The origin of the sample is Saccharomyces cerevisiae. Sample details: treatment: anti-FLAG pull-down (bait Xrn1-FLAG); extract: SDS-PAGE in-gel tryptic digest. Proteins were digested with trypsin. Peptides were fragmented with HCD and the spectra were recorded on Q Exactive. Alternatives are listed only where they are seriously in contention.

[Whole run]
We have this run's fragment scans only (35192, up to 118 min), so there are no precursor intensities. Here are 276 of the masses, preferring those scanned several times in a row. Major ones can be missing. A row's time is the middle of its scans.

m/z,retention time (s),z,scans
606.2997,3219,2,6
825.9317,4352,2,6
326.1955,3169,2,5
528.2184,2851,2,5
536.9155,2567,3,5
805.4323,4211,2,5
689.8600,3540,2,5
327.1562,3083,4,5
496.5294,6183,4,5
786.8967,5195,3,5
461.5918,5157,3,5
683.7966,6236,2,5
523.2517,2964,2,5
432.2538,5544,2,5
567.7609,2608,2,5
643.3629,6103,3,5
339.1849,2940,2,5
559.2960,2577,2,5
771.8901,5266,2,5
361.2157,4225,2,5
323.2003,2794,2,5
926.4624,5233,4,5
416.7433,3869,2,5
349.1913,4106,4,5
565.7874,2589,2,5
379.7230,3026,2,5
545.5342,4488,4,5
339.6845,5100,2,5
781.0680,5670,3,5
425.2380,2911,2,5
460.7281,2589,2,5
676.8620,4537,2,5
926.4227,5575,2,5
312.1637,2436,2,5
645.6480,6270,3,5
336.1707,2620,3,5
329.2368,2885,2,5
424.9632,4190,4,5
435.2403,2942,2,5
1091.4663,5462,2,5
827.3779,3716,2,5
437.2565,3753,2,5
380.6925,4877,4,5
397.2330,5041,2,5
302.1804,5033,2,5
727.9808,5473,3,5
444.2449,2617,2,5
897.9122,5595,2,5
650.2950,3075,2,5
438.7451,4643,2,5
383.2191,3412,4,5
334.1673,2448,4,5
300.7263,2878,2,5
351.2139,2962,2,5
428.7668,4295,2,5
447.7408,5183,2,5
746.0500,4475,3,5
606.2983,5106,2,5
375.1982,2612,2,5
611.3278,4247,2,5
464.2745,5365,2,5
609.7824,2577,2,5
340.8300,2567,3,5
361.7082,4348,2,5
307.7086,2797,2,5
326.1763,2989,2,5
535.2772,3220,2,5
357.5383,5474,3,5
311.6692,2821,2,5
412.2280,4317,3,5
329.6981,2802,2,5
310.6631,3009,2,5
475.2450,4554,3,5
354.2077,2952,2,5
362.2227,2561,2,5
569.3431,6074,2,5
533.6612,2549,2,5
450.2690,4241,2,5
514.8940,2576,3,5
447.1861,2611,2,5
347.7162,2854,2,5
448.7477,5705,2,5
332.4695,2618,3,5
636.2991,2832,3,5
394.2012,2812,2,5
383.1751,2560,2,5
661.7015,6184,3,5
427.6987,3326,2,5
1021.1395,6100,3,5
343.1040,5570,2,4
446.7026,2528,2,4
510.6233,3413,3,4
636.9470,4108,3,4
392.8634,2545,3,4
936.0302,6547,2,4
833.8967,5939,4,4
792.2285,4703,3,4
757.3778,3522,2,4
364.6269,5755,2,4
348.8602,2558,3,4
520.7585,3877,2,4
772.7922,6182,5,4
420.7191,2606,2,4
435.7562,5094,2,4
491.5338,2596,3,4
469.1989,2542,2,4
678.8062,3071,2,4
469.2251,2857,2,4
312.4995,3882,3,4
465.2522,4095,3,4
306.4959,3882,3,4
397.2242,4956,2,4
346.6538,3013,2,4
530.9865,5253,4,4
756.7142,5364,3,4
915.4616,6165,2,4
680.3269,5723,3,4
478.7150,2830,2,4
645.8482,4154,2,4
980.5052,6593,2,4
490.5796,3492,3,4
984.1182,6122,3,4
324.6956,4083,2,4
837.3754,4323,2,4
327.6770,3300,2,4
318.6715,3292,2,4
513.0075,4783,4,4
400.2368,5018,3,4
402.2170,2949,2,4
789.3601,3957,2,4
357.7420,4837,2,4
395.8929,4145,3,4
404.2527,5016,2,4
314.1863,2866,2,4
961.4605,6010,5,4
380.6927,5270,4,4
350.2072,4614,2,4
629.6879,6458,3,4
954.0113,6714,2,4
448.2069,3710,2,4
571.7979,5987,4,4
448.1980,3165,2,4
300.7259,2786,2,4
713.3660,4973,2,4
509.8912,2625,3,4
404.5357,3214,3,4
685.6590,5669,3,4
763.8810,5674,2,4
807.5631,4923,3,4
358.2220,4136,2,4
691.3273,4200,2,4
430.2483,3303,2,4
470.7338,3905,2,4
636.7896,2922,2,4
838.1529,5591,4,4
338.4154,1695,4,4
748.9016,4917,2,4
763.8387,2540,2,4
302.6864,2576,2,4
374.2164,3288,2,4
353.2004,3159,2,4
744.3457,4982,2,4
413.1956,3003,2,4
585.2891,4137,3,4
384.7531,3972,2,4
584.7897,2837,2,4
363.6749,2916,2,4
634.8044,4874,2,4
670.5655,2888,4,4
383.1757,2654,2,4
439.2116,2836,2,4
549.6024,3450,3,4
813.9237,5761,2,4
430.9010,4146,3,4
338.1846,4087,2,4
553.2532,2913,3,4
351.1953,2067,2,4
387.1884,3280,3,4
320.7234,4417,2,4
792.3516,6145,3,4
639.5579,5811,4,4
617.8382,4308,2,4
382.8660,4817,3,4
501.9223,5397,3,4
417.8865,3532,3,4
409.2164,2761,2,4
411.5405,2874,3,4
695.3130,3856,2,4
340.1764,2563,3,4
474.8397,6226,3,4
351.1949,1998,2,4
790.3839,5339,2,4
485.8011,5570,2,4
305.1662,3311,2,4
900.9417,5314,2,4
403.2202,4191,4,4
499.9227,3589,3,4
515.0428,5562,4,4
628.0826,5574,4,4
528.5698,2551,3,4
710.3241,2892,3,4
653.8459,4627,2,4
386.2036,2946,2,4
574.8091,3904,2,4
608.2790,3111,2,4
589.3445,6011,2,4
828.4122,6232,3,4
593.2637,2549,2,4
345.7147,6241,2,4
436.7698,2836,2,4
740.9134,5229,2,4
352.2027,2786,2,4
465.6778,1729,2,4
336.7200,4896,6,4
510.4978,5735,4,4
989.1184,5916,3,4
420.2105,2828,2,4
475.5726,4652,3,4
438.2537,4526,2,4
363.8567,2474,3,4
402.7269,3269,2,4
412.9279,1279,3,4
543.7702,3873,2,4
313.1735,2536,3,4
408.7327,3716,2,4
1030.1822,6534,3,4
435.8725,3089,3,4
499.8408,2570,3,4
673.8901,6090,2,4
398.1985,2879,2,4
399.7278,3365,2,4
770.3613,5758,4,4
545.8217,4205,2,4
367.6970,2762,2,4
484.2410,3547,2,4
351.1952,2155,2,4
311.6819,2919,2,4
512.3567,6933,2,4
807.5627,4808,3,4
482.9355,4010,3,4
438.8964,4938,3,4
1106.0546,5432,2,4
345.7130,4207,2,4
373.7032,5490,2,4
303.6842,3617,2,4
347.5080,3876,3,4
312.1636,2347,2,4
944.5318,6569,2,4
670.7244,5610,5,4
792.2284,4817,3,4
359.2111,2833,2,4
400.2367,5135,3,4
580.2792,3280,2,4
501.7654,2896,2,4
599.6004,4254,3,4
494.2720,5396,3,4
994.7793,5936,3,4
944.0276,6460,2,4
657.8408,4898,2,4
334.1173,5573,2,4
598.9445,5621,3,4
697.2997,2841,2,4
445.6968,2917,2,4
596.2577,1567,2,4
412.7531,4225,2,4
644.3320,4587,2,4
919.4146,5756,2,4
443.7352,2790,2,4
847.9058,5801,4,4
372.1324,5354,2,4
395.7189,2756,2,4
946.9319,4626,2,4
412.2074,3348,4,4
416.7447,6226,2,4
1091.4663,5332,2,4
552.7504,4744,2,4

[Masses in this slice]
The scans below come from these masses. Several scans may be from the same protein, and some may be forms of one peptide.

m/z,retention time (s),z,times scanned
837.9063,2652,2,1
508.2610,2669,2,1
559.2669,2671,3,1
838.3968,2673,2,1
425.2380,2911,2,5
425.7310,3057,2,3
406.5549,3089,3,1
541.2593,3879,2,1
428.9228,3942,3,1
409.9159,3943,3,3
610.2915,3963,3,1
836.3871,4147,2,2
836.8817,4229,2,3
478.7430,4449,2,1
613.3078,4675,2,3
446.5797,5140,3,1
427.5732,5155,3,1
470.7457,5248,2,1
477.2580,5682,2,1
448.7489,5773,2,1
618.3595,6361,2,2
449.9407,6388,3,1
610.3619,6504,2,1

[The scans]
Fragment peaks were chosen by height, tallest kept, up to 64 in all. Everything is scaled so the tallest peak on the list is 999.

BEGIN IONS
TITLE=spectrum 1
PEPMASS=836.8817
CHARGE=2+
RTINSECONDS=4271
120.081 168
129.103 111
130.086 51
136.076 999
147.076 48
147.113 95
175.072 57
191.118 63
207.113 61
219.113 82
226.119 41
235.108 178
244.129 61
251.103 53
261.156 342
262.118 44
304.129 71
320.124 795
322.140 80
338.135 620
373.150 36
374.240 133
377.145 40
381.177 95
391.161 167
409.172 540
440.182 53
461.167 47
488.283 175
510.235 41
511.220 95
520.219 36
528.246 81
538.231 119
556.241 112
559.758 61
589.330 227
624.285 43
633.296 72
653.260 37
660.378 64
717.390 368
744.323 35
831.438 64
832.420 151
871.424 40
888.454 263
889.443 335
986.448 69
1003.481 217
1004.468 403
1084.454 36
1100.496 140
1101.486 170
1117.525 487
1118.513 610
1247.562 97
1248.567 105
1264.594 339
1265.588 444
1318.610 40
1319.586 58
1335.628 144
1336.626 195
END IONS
Top hit: SSYAFNNGN(deam)GATNLNK, probability 80%; SSYAFNN(deam)GNGATNLNK, probability 15%
The doubt is over which residue is modified.
Fragment assignments (first sequence):
120.08  immonium F
129.10  y1-H2O+
130.09  y1-NH3+
136.08  immonium Y
147.08  a2+
147.11  y1+
175.07  b2+
191.12  int(AF-CO)
207.11  int(YA-CO)
219.11  int(AF)
235.11  int(YA)
244.13  y2-NH3+
251.10  int(SY)
261.16  y2+
262.12  int(FN)
304.13  int(SYA-H2O)
320.12  b3-H2O+
322.14  int(SYA)
338.14  b3+
374.24  y3+
381.18  a4+
391.16  b4-H2O+
409.17  b4+
488.28  y4+
528.25  a5+
538.23  b5-H2O+
556.24  b5+
589.33  y5+
624.29  y12-NH3++
653.26  b6-NH3+
717.39  y7+
832.42  y8+
871.42  y9-H2O+
889.44  y9+
986.45  y10-NH3+
1003.48  y10+
1100.50  y11-NH3+
1117.53  y11+
1247.56  y12-NH3+
1248.57  y12-NH3+ M+1
1264.59  y12+
1265.59  y12+ M+1
1318.61  y13-NH3+
1335.63  y13+
1336.63  y13+ M+1

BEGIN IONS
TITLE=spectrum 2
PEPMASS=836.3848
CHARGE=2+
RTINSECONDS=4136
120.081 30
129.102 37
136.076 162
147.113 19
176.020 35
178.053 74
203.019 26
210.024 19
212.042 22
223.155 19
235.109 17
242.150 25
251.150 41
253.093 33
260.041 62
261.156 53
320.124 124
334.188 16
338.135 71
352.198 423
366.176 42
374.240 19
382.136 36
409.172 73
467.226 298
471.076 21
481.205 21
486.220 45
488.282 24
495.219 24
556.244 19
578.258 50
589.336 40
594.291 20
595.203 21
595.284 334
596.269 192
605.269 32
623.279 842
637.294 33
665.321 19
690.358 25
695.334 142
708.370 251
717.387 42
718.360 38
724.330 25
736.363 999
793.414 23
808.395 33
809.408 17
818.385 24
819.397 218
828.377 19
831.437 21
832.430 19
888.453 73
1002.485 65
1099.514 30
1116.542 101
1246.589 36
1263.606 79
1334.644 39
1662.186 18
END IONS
Top hit: SSYAFNNGNGATNLNK, probability 90%
Fragment assignments:
120.08  immonium F
129.10  y1-H2O+
136.08  immonium Y
147.11  y1+
261.16  y2+
320.12  b3-H2O+
338.14  b3+
374.24  y3+
409.17  b4+
488.28  y4+
556.24  b5+
589.34  y5+
717.39  y7+
831.44  y8+
888.45  y9+
1099.51  y11-NH3+
1116.54  y11+
1246.59  y12-NH3+
1263.61  y12+
1334.64  y13+

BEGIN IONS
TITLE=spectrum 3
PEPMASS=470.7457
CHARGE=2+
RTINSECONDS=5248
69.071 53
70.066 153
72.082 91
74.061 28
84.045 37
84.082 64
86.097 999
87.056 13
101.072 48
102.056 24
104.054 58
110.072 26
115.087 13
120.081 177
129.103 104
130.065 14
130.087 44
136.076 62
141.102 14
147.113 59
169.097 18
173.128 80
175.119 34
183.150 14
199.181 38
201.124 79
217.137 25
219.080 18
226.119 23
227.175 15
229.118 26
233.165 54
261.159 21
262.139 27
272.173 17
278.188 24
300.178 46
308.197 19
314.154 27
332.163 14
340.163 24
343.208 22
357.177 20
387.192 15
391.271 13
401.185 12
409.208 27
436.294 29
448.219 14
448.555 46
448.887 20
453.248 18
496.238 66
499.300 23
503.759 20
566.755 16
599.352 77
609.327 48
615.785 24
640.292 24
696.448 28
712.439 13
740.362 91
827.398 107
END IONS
Top hit: ISMLSFDK, probability 99%
Fragment assignments:
84.08  immonium K-NH3
86.10  immonium L/I
104.05  immonium M
120.08  immonium F
129.10  y1-H2O+
130.09  y1-NH3+
147.11  y1+
173.13  a2+
201.12  b2+
219.08  int(SM)
262.14  y2+
314.15  b3-H2O+
332.16  b3+
409.21  y3+
496.24  y4+
609.33  y5+
740.36  y6+
827.40  y7+

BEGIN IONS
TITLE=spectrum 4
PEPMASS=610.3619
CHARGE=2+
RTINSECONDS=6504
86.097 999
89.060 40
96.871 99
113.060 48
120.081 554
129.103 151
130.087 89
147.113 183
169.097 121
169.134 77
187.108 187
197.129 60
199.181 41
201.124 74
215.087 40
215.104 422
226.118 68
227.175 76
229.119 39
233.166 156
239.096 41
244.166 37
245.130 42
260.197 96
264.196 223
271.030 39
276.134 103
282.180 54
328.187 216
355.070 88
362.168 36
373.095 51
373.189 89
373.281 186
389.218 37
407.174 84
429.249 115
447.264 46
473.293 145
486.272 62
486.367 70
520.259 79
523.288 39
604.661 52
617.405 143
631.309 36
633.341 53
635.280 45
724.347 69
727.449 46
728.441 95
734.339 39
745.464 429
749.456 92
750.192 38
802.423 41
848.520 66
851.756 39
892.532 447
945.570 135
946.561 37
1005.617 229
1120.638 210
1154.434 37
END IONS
Top hit: VDLFQMIILK, probability 99%
Fragment assignments:
86.10  immonium L/I
120.08  immonium F
129.10  y1-H2O+
130.09  y1-NH3+
147.11  y1+
187.11  a2+
199.18  int(II-CO)
201.12  int(DL-CO)
215.10  b2+
227.18  int(II)
229.12  int(DL)
245.13  int(MI)
260.20  y2+
276.13  int(FQ)
328.19  b3+
373.19  int(QMI)
373.28  y3+
389.22  int(LFQ)
407.17  int(FQM)
486.27  int(QMII)
486.37  y4+
520.26  int(LFQM)
617.41  y5+
728.44  y6-NH3+
745.46  y6+
892.53  y7+
1005.62  y8+
1120.64  y9+

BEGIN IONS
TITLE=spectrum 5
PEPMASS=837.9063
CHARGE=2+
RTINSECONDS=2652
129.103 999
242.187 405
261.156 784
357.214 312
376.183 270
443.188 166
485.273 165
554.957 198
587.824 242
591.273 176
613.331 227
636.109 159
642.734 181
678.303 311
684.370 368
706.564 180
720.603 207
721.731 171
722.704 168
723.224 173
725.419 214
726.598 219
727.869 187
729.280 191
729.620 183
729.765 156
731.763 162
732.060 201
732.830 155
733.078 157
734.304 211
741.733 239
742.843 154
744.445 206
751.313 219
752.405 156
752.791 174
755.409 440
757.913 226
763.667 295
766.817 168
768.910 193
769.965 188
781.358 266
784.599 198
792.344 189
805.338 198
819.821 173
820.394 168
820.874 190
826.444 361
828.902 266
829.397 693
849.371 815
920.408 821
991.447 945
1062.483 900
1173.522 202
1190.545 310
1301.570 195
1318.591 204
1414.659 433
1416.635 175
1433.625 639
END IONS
Top hit: LKDQQAAAGNSSQDNK, probability 99%
Fragment assignments:
129.10  y1-H2O+
242.19  b2+
261.16  y2+
357.21  b3+
376.18  y3+
443.19  int(DQQA)
485.27  b4+
591.27  y5+
613.33  b5+
678.30  y6+
684.37  b6+
755.41  b7+
781.36  y15++
792.34  y7+
826.44  b8+
828.90  parent-H2O++
829.40  parent-NH3++
849.37  y8+
920.41  y9+
991.45  y10+
1062.48  y11+
1173.52  y12-NH3+
1190.55  y12+
1301.57  y13-NH3+
1318.59  y13+
1414.66  b14+
1433.63  y14+

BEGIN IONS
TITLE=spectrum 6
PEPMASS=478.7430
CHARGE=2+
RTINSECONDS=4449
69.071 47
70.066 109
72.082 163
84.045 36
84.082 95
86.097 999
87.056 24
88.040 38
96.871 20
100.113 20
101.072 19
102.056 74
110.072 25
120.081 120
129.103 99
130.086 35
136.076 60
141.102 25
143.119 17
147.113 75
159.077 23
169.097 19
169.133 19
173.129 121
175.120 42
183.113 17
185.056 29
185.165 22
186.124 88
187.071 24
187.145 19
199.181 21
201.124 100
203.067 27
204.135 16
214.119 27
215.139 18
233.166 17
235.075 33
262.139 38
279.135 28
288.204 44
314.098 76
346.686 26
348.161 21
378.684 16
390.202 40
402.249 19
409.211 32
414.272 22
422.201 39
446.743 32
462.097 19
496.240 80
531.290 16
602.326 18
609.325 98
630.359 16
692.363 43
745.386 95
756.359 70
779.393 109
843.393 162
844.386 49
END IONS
Compared with scan 3, this peptide measures about 15.99 Da heavier. Recurring here: scan 3's b2+, y1+, y2+, y3+, y4+ and y5+. Shifted by that mass: scan 3's b3+ to 348.16, y6+ to 756.36, y7+ to 843.39.
Top hit: ISM(ox)LSFDK, probability 99%
Fragment assignments:
84.08  immonium K-NH3
86.10  immonium L/I
88.04  immonium D
120.08  immonium F
129.10  y1-H2O+
130.09  y1-NH3+
147.11  y1+
173.13  a2+
183.11  b2-H2O+
201.12  b2+
235.08  int(SM(ox))
262.14  y2+
346.69  y6-CH4SO++
348.16  b3+
378.68  y6++
390.20  y7-CH4SO++
409.21  y3+
422.20  y7++
446.74  parent-CH4SO++
496.24  y4+
609.33  y5+
692.36  y6-CH4SO+
756.36  y6+
779.39  y7-CH4SO+
843.39  y7+

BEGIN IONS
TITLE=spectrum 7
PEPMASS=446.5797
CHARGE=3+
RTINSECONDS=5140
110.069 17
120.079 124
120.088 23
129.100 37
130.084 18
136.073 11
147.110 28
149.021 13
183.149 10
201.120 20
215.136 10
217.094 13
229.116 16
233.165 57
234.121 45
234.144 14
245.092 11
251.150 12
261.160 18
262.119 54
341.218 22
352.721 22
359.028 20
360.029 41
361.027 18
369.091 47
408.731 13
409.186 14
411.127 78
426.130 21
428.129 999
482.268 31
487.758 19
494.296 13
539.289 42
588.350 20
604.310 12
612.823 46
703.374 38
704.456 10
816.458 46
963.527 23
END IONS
Top hit: IFNFLDK(cam)QQK, probability 70%; something else, probability 30%
Fragment assignments:
120.08  immonium F
233.17  a2+
261.16  b2+
408.73  y6++
409.19  int(FNF)
482.27  y7++
539.29  y8++
588.35  y4+
604.31  y9-NH3++
612.82  y9++
703.37  y5+
816.46  y6+
963.53  y7+

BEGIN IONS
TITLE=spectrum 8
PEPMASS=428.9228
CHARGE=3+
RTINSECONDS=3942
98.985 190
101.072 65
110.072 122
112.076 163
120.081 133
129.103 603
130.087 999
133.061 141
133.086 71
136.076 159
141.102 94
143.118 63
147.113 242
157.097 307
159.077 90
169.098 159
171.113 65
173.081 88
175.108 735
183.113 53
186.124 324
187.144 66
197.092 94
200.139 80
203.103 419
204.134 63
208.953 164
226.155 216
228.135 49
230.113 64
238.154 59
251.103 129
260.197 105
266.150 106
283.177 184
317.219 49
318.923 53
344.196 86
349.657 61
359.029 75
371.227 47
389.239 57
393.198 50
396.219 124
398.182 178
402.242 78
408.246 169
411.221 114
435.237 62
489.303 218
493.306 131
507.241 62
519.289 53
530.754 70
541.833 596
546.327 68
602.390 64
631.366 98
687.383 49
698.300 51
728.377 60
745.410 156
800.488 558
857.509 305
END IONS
Top hit: TTPK(cam)PTLTQLK, probability 70%; something else, probability 30%
Fragment assignments:
101.07  immonium Q
129.10  y1-H2O+
130.09  y1-NH3+
147.11  y1+
175.11  a2+
203.10  b2+
260.20  y2+
371.23  y3-NH3+
489.30  y4+
493.31  y8++
541.83  y9++
602.39  y5+
800.49  y7+

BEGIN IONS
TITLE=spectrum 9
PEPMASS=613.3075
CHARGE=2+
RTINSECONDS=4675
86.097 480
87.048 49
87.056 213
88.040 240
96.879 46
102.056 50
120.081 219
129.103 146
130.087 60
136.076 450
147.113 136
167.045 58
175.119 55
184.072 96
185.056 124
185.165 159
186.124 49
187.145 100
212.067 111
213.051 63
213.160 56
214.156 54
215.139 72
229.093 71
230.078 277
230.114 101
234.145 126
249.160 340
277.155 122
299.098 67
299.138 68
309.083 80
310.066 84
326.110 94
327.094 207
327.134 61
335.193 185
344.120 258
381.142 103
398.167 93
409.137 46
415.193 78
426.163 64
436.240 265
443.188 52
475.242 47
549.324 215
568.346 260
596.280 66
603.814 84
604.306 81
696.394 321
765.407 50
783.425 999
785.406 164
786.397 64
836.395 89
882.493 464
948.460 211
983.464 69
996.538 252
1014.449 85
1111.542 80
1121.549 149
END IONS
Top hit: NN(deam)NVSFLTTSK, probability 50%; N(deam)NNVSFLTTSK, probability 45%
The doubt is over which residue is modified.
Fragment assignments (first sequence):
86.10  immonium L/I
87.06  a1+
120.08  immonium F
129.10  y1-H2O+
130.09  y1-NH3+
147.11  y1+
187.15  int(LT-CO)
212.07  b2-H2O+
213.05  b2-NH3+
215.14  int(LT)
230.08  b2+
234.15  y2+
326.11  b3-H2O+
327.09  b3-NH3+
335.19  y3+
344.12  b3+
415.19  a4+
426.16  b4-NH3+
436.24  y4+
443.19  b4+
549.32  y5+
604.31  parent-H2O++
696.39  y6+
765.41  y7-H2O+
783.43  y7+
882.49  y8+
996.54  y9+

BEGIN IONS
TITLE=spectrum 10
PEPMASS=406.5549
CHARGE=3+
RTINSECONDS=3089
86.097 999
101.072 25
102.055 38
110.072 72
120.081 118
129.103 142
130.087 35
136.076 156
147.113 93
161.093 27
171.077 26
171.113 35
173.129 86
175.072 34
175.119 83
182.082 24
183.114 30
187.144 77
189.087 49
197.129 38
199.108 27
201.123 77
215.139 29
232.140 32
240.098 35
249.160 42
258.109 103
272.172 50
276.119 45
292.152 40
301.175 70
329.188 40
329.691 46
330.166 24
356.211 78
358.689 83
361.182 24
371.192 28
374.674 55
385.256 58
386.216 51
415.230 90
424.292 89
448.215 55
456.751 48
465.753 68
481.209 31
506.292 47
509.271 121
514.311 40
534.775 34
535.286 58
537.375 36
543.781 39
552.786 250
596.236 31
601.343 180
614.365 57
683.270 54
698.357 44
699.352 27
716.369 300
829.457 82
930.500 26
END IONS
Top hit: ISSTLN(deam)SKNPR, probability 99%
Fragment assignments:
86.10  immonium L/I
161.09  int(ST-CO)
171.08  int(ST-H2O)
173.13  a2+
175.07  int(SS)
175.12  y1+
183.11  b2-H2O+
187.14  int(TL-CO)
189.09  int(ST)
197.13  int(TL-H2O)
201.12  b2+
215.14  int(TL)
258.11  int(SST-H2O)
272.17  y2+
276.12  int(SST)
301.18  y5++
330.17  int(TLN(deam))
358.69  y6++
371.19  b4-H2O+
386.22  y3+
415.23  y7++
456.75  y8-H2O++
465.75  y8++
509.27  y9++
514.31  y4+
543.78  y10-H2O++
552.79  y10++
601.34  y5+
698.36  y6-H2O+
716.37  y6+
829.46  y7+
930.50  y8+

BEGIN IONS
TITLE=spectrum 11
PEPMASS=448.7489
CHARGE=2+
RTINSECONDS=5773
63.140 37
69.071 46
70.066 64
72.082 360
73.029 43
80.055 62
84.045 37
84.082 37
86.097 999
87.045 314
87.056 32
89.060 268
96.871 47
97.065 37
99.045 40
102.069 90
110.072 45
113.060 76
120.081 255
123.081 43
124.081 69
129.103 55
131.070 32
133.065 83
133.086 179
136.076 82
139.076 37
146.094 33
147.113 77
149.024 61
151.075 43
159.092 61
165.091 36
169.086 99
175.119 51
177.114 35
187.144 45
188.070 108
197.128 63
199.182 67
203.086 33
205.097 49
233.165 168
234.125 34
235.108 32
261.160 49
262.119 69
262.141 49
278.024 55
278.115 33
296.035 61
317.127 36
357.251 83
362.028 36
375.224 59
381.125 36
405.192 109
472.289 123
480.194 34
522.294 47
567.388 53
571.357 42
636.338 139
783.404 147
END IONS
Top hit: IFNFLDK, probability 99%
Fragment assignments:
84.08  immonium K-NH3
86.10  immonium L/I
87.06  immonium N
120.08  immonium F
129.10  y1-H2O+
147.11  y1+
233.17  a2+
261.16  b2+
262.14  y2+
375.22  y3+
522.29  y4+
636.34  y5+
783.40  y6+

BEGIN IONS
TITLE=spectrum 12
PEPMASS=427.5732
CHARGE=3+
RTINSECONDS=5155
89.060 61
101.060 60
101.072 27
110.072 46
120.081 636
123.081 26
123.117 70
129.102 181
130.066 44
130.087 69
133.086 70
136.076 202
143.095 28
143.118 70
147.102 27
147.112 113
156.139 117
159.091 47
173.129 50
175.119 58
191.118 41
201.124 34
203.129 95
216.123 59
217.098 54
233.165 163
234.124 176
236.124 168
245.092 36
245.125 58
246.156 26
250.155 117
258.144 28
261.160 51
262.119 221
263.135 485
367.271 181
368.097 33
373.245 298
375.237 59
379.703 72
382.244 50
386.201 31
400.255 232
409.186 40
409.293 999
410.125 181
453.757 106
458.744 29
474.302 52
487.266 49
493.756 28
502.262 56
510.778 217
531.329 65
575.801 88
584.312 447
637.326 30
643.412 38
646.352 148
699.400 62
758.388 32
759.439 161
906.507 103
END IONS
Relative to scan 11, this peptide measures about 384.21 Da heavier. Shared peaks include scan 11's b2+ and y1+. Moved by the same mass: that scan's y2+ to 646.35 (y5+ here), y3+ to 759.44 (y6+ here), y4+ to 906.51 (y7+ here).
Top hit: IFNFLDKQQK, probability 99%
Fragment assignments:
101.07  immonium Q
120.08  immonium F
129.10  y1-H2O+
130.09  y1-NH3+
147.11  y1+
233.17  a2+
258.14  y2-NH3+
261.16  b2+
386.20  y3-NH3+
409.19  int(FNF)
453.76  y7++
502.26  y8-NH3++
510.78  y8++
531.33  y4+
575.80  y9-NH3++
584.31  y9++
646.35  y5+
759.44  y6+
906.51  y7+

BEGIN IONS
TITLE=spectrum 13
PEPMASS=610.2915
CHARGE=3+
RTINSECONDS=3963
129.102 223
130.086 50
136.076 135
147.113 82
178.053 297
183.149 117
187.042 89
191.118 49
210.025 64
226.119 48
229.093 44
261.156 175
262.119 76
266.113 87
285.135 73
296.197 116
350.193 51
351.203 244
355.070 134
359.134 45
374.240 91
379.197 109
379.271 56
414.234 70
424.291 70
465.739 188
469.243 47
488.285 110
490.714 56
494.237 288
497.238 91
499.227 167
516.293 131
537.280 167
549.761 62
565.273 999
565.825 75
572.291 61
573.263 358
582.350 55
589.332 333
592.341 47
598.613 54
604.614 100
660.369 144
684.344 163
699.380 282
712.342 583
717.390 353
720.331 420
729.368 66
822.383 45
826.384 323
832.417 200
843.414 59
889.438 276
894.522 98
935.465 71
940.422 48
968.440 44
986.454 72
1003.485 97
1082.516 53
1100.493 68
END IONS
Against scan 2, this peptide measures about 157.10 Da heavier. The peaks in common include scan 2's y1+, y2+, y3+, y4+, y5+ and y7+.
Top hit: RSSYAFNNGN(deam)GATNLNK, probability 99%
Fragment assignments:
129.10  y1-H2O+
130.09  y1-NH3+
136.08  immonium Y
147.11  y1+
229.09  int(NN)
261.16  y2+
262.12  int(FN)
350.19  y7-H2O++
374.24  y3+
488.29  y4+
490.71  b9-NH3++
494.24  b4+
499.23  b9++
537.28  a5+
565.27  b5+
589.33  y5+
604.61  parent-NH3+++
660.37  y6+
684.34  a6+
699.38  y7-H2O+
712.34  b6+
717.39  y7+
826.38  b7+
832.42  y8+
889.44  y9+
940.42  b8+
986.45  y10-NH3+
1003.49  y10+
1100.49  y11-NH3+

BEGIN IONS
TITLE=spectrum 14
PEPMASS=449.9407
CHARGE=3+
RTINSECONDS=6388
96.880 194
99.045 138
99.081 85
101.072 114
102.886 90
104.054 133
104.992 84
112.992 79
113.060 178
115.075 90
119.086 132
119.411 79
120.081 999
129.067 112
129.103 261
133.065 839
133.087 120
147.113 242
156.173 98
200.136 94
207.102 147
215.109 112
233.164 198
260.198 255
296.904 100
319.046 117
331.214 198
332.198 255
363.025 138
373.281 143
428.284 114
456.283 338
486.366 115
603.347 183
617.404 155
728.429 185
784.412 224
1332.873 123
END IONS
Against scan 4, this peptide measures about 128.09 Da heavier. Shared peaks include that scan's y1+, y2+, y3+, y4+ and y5+. Shifted by that mass: scan 4's b3+ to 456.28 (b4+ here).
Top hit: KVDLFQMIILK, probability 99%
Fragment assignments:
101.07  immonium Q
104.05  immonium M
120.08  immonium F
129.10  y1-H2O+
147.11  y1+
260.20  y2+
373.28  y3+
456.28  b4+
486.37  y4+
603.35  b5+
617.40  y5+
728.43  y6-NH3+

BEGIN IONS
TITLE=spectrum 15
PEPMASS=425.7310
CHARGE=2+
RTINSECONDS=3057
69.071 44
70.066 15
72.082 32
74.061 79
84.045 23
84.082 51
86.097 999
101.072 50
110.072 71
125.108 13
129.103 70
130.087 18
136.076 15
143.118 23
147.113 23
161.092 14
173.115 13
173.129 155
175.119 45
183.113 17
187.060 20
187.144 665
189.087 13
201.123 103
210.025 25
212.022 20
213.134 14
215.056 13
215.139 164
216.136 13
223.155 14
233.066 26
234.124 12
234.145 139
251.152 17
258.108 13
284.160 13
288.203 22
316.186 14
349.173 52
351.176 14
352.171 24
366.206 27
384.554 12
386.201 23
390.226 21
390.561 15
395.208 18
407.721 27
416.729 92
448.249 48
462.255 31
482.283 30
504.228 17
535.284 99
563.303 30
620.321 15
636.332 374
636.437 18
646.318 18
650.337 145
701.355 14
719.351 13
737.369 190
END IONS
Against scan 10, this peptide measures about 367.20 Da lighter. Recurring here: that scan's b2+. Shifted by that mass: that scan's y4+ to 147.11 (y1+ here), y5+ to 234.15 (y2+ here), y6+ to 349.17 (y3+ here), y7+ to 462.26 (y4+ here), y8+ to 563.30 (y5+ here).
Top hit: ISSTLN(deam)SK, probability 99%
Fragment assignments:
74.06  immonium T
84.08  immonium K-NH3
86.10  immonium L/I
129.10  y1-H2O+
130.09  y1-NH3+
147.11  y1+
161.09  int(ST-CO)
173.13  a2+
183.11  b2-H2O+
187.14  int(TL-CO)
189.09  int(ST)
201.12  b2+
215.14  int(TL)
216.14  y2-H2O+
234.15  y2+
349.17  y3+
416.73  parent-H2O++
462.26  y4+
563.30  y5+
650.34  y6+
737.37  y7+

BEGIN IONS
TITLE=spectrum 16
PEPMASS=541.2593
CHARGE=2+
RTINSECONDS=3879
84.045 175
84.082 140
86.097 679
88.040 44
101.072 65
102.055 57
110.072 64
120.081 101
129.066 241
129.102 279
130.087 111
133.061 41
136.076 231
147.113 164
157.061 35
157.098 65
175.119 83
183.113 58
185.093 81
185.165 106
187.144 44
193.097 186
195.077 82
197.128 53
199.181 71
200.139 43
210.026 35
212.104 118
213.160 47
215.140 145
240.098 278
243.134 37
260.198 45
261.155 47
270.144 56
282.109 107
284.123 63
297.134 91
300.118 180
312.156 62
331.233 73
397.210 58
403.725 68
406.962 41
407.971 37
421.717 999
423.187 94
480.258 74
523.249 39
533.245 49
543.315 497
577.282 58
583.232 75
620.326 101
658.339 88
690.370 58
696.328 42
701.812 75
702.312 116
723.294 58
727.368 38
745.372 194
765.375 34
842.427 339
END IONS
Top hit: (pyro)-QQPSDPDALK, probability 90%
Fragment assignments:
84.05  a1+
84.08  immonium K-NH3
86.10  immonium L/I
88.04  immonium D
101.07  immonium Q
129.10  y1-H2O+
130.09  y1-NH3+
147.11  y1+
157.10  int(PS-CO)
185.09  int(PS)
212.10  a2+
240.10  b2+
260.20  y2+
282.11  int(PSD-H2O)
284.12  int(PDA)
300.12  int(PSD)
331.23  y3+
397.21  int(PDAL)
421.72  y8++
543.32  y5+
583.23  int(PSDPDA)
658.34  y6+
727.37  y7-H2O+
745.37  y7+
842.43  y8+

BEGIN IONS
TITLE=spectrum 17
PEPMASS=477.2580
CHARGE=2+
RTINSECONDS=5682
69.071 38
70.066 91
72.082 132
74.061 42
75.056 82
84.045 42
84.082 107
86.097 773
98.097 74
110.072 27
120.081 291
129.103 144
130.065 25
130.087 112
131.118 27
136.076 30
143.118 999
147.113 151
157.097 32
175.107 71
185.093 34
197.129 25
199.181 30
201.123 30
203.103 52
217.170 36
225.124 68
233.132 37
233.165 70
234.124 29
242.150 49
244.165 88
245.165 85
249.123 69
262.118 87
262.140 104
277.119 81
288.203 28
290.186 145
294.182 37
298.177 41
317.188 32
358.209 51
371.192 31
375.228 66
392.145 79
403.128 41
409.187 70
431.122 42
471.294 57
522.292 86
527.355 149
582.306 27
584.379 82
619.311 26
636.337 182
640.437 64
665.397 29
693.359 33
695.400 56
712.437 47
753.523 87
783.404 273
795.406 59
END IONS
Relative to scan 11, this peptide measures about 57.02 Da heavier. Recurring here: scan 11's y1+, y2+, y3+, y4+, y5+ and y6+.
Top hit: (cam)-IFNFLDK, probability 85%; something else, probability 15%
Fragment assignments:
84.08  immonium K-NH3
86.10  immonium L/I
120.08  immonium F
129.10  y1-H2O+
130.09  y1-NH3+
143.12  a1+
147.11  y1+
234.12  int(FN-CO)
262.12  int(FN)
262.14  y2+
290.19  a2+
375.23  y3+
409.19  int(FNF)
522.29  y4+
619.31  y5-NH3+
636.34  y5+
783.40  y6+

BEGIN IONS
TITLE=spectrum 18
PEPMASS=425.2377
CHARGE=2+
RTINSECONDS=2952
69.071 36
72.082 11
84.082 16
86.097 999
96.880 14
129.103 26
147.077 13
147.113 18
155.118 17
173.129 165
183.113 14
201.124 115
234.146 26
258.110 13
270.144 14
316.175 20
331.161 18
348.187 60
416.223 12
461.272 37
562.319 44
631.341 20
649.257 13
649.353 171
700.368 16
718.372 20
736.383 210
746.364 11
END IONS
Compared with scan 15, this peptide measures about 0.99 Da lighter. Recurring here: that scan's b2+, y1+ and y2+. Moved by the same mass: scan 15's y3+ to 348.19, y4+ to 461.27, y5+ to 562.32, y6+ to 649.35, y7+ to 736.38.
Top hit: ISSTLNSK, probability 99%
Fragment assignments:
84.08  immonium K-NH3
86.10  immonium L/I
129.10  y1-H2O+
147.11  y1+
173.13  a2+
183.11  b2-H2O+
201.12  b2+
234.15  y2+
270.14  b3-H2O+
316.18  y6-H2O++
331.16  y3-NH3+
348.19  y3+
461.27  y4+
562.32  y5+
631.34  y6-H2O+
649.35  y6+
718.37  y7-H2O+
736.38  y7+

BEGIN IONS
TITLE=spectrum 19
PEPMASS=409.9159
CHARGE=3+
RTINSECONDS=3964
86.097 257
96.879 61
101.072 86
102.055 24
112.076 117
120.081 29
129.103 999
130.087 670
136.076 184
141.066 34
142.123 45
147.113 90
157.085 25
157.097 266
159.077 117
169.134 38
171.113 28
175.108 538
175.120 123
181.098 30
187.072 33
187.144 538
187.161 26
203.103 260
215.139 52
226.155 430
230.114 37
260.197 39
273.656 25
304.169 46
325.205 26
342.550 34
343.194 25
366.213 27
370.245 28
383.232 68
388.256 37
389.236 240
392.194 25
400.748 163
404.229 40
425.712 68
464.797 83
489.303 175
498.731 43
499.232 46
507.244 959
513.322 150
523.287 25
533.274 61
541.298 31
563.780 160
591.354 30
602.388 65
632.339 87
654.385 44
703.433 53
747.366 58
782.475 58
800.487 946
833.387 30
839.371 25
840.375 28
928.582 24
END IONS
Top hit: TTPKPTLTQLK, probability 99%
Fragment assignments:
86.10  immonium L/I
101.07  immonium Q
129.10  y1-H2O+
130.09  y1-NH3+
147.11  y1+
175.11  a2+
203.10  b2+
260.20  y2+
342.55  y9+++
370.25  y3-H2O+
388.26  y3+
400.75  y7++
464.80  y8++
489.30  y4+
513.32  y9++
541.30  int(PTLTQ)
602.39  y5+
654.39  int(PTLTQL)
703.43  y6+
782.48  y7-H2O+
800.49  y7+
928.58  y8+

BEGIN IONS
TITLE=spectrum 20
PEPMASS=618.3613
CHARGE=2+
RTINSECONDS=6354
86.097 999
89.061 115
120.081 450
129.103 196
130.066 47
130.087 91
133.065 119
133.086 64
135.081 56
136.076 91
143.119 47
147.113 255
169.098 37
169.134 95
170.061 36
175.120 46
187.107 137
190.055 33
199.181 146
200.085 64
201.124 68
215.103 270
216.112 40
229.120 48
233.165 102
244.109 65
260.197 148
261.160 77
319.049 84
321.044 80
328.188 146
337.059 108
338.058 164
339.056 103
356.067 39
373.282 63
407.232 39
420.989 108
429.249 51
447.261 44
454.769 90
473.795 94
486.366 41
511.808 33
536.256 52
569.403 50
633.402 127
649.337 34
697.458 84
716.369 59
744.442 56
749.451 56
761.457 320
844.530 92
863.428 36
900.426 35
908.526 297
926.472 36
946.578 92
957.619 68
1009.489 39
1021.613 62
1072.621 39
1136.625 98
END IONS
Relative to scan 4, the neutral mass is about 16.00 Da heavier. The peaks in common include that scan's b2+, b3+, y1+, y2+, y3+ and y4+. Moved by the same mass: scan 4's y5+ to 633.40, y6+ to 761.46, y7+ to 908.53, y8+ to 1021.61.
Top hit: VDLFQM(ox)IILK, probability 90%
Fragment assignments:
86.10  immonium L/I
120.08  immonium F
129.10  y1-H2O+
130.09  y1-NH3+
147.11  y1+
187.11  a2+
201.12  int(DL-CO)
215.10  b2+
229.12  int(DL)
233.17  int(LF-CO)
260.20  y2+
261.16  int(LF)
328.19  b3+
373.28  y3+
454.77  y7++
486.37  y4+
536.26  int(LFQM(ox))
569.40  y5-CH4SO+
633.40  y5+
697.46  y6-CH4SO+
744.44  y6-NH3+
761.46  y6+
844.53  y7-CH4SO+
863.43  b7+
908.53  y7+
957.62  y8-CH4SO+
1021.61  y8+

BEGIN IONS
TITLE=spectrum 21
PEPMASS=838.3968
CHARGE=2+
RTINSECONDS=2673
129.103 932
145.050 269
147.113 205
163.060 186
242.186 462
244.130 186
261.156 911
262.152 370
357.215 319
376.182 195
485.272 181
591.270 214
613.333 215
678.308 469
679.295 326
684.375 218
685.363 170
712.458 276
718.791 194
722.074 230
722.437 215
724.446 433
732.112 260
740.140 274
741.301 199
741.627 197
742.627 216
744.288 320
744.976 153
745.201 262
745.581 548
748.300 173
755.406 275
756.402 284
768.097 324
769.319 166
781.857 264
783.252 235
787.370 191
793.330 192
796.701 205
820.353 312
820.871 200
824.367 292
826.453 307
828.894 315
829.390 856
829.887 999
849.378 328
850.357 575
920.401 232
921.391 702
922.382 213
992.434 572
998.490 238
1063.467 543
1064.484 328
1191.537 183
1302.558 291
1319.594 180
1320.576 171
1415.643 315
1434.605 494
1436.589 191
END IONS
Against scan 5, this peptide measures about 0.98 Da heavier. Recurring here: scan 5's b5+, b6+, b7+, b8+, y2+, y3+, y5+ and y6+. Shifted by that mass: that scan's b14+ to 1415.64, y7+ to 793.33, y8+ to 850.36, y9+ to 921.39, y10+ to 992.43.
Top hit: LKDQQAAAGN(deam)SSQDNK, probability 99%
Fragment assignments:
129.10  y1-H2O+
147.11  y1+
242.19  b2+
244.13  y2-NH3+
261.16  y2+
357.22  b3+
376.18  y3+
485.27  b4+
591.27  y5+
613.33  b5+
678.31  y6+
684.38  b6+
755.41  b7+
781.86  y15++
793.33  y7+
826.45  b8+
829.39  parent-H2O++
829.89  parent-NH3++
850.36  y8+
921.39  y9+
992.43  y10+
998.49  b10+
1063.47  y11+
1191.54  y12+
1302.56  y13-NH3+
1319.59  y13+
1415.64  b14+
1434.61  y14+

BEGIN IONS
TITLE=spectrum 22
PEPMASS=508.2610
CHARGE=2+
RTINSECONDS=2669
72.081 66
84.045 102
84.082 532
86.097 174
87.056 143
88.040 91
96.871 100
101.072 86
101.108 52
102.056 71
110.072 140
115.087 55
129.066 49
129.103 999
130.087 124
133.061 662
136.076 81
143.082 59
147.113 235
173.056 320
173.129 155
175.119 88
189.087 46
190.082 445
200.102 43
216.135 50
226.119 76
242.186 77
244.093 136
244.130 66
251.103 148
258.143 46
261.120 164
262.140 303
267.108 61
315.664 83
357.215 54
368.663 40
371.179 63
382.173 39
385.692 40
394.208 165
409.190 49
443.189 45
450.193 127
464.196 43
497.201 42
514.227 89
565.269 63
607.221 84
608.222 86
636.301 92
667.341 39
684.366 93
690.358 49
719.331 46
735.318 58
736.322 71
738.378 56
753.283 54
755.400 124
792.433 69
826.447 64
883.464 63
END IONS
Relative to scan 5, the neutral mass is about 659.29 Da lighter. Shared peaks include that scan's b2+, b3+, b6+, b7+ and b8+. Shifted by that mass: scan 5's y8+ to 190.08 (y2+ here), y9+ to 261.12 (y3+ here).
Top hit: LKDQQAAAGN, probability 98%
Fragment assignments:
84.05  immonium Q-NH3
84.08  immonium K-NH3
86.10  immonium L/I
87.06  immonium N
88.04  immonium D
101.07  immonium Q
101.11  immonium K
133.06  y1+
173.06  y2-NH3+
190.08  y2+
200.10  int(AAG)
242.19  b2+
244.09  y3-NH3+
261.12  y3+
357.22  b3+
443.19  int(DQQA)
514.23  y6-NH3+
667.34  b6-NH3+
684.37  b6+
738.38  b7-NH3+
755.40  b7+
826.45  b8+
883.46  b9+

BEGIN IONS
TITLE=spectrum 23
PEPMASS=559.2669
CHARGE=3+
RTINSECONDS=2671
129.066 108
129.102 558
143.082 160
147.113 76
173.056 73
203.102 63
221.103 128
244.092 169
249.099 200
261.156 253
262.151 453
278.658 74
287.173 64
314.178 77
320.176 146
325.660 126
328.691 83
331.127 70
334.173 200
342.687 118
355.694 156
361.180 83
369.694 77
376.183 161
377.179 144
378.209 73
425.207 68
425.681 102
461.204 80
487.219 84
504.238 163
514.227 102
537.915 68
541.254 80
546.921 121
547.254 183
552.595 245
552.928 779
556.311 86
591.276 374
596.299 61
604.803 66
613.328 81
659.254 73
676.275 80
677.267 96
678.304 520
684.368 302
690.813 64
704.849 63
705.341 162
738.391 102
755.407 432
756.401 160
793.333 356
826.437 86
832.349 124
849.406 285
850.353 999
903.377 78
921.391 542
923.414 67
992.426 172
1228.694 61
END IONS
Same neutral mass as scan 21, in a different charge state and at about the same time. Shared peaks include scan 21's y2+, y3+, y5+, y6+, y7+, y8+, y9+ and y10+.
Top hit: LKDQQAAAGN(deam)SSQDNK, probability 99%
Fragment assignments:
129.07  int(AG)
129.10  y1-H2O+
143.08  int(AA)
147.11  y1+
173.06  int(GN(deam))
244.09  int(DQ)
261.16  y2+
331.13  int(SQD)
334.17  b6-NH3++
342.69  b6++
369.69  b7-NH3++
376.18  y3+
378.21  b7++
425.68  y8++
461.20  y9++
487.22  y4-NH3+
504.24  y4+
591.28  y5+
596.30  b5-NH3+
613.33  b5+
678.30  y6+
684.37  b6+
755.41  b7+
793.33  y7+
826.44  b8+
832.35  y8-H2O+
850.35  y8+
903.38  y9-H2O+
921.39  y9+
992.43  y10+

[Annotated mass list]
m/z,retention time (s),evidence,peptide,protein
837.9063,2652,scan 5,LKDQQAAAGNSSQDNK,PAT1
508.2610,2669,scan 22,LKDQQAAAGN,PAT1
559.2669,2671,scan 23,LKDQQAAAGN(deam)SSQDNK,PAT1
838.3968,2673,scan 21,LKDQQAAAGN(deam)SSQDNK,PAT1
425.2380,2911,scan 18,ISSTLNSK,PAT1
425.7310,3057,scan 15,ISSTLN(deam)SK,PAT1
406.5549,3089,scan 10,ISSTLN(deam)SKNPR,PAT1
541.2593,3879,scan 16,(pyro)-QQPSDPDALK,PAT1
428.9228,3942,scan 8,TTPK(cam)PTLTQLK (uncertain),"PAT1, if the peptide is right"
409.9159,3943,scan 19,TTPKPTLTQLK,PAT1
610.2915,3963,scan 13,RSSYAFNNGN(deam)GATNLNK,PAT1
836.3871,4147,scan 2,SSYAFNNGNGATNLNK,PAT1
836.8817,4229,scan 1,SSYAFNNGN(deam)GATNLNK (site uncertain),PAT1
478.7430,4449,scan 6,ISM(ox)LSFDK,PAT1
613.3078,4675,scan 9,NN(deam)NVSFLTTSK (site uncertain),PAT1
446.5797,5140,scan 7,IFNFLDK(cam)QQK (uncertain),"PAT1, if the peptide is right"
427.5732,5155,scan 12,IFNFLDKQQK,PAT1
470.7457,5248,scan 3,ISMLSFDK,PAT1
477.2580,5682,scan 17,(cam)-IFNFLDK,PAT1
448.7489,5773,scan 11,IFNFLDK,PAT1
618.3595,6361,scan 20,VDLFQM(ox)IILK,PAT1
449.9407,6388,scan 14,KVDLFQMIILK,PAT1
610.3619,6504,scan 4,VDLFQMIILK,PAT1

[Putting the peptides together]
- Scans 1, 2, 3, 4, 5, 6, 9, 10, 11, 12, 13, 14, 15, 16, 17, 18, 19, 20, 21, 22 and 23: 14 peptides of Deadenylation-dependent mRNA-decapping factor PAT1 (PAT1, P25644). These scans cover residues 371-386, 395-405, 413-422, 455-471, 524-531, 539-548, 572-593 and 618-628 of its 796 residues. Scans 7 and 8 may belong here too.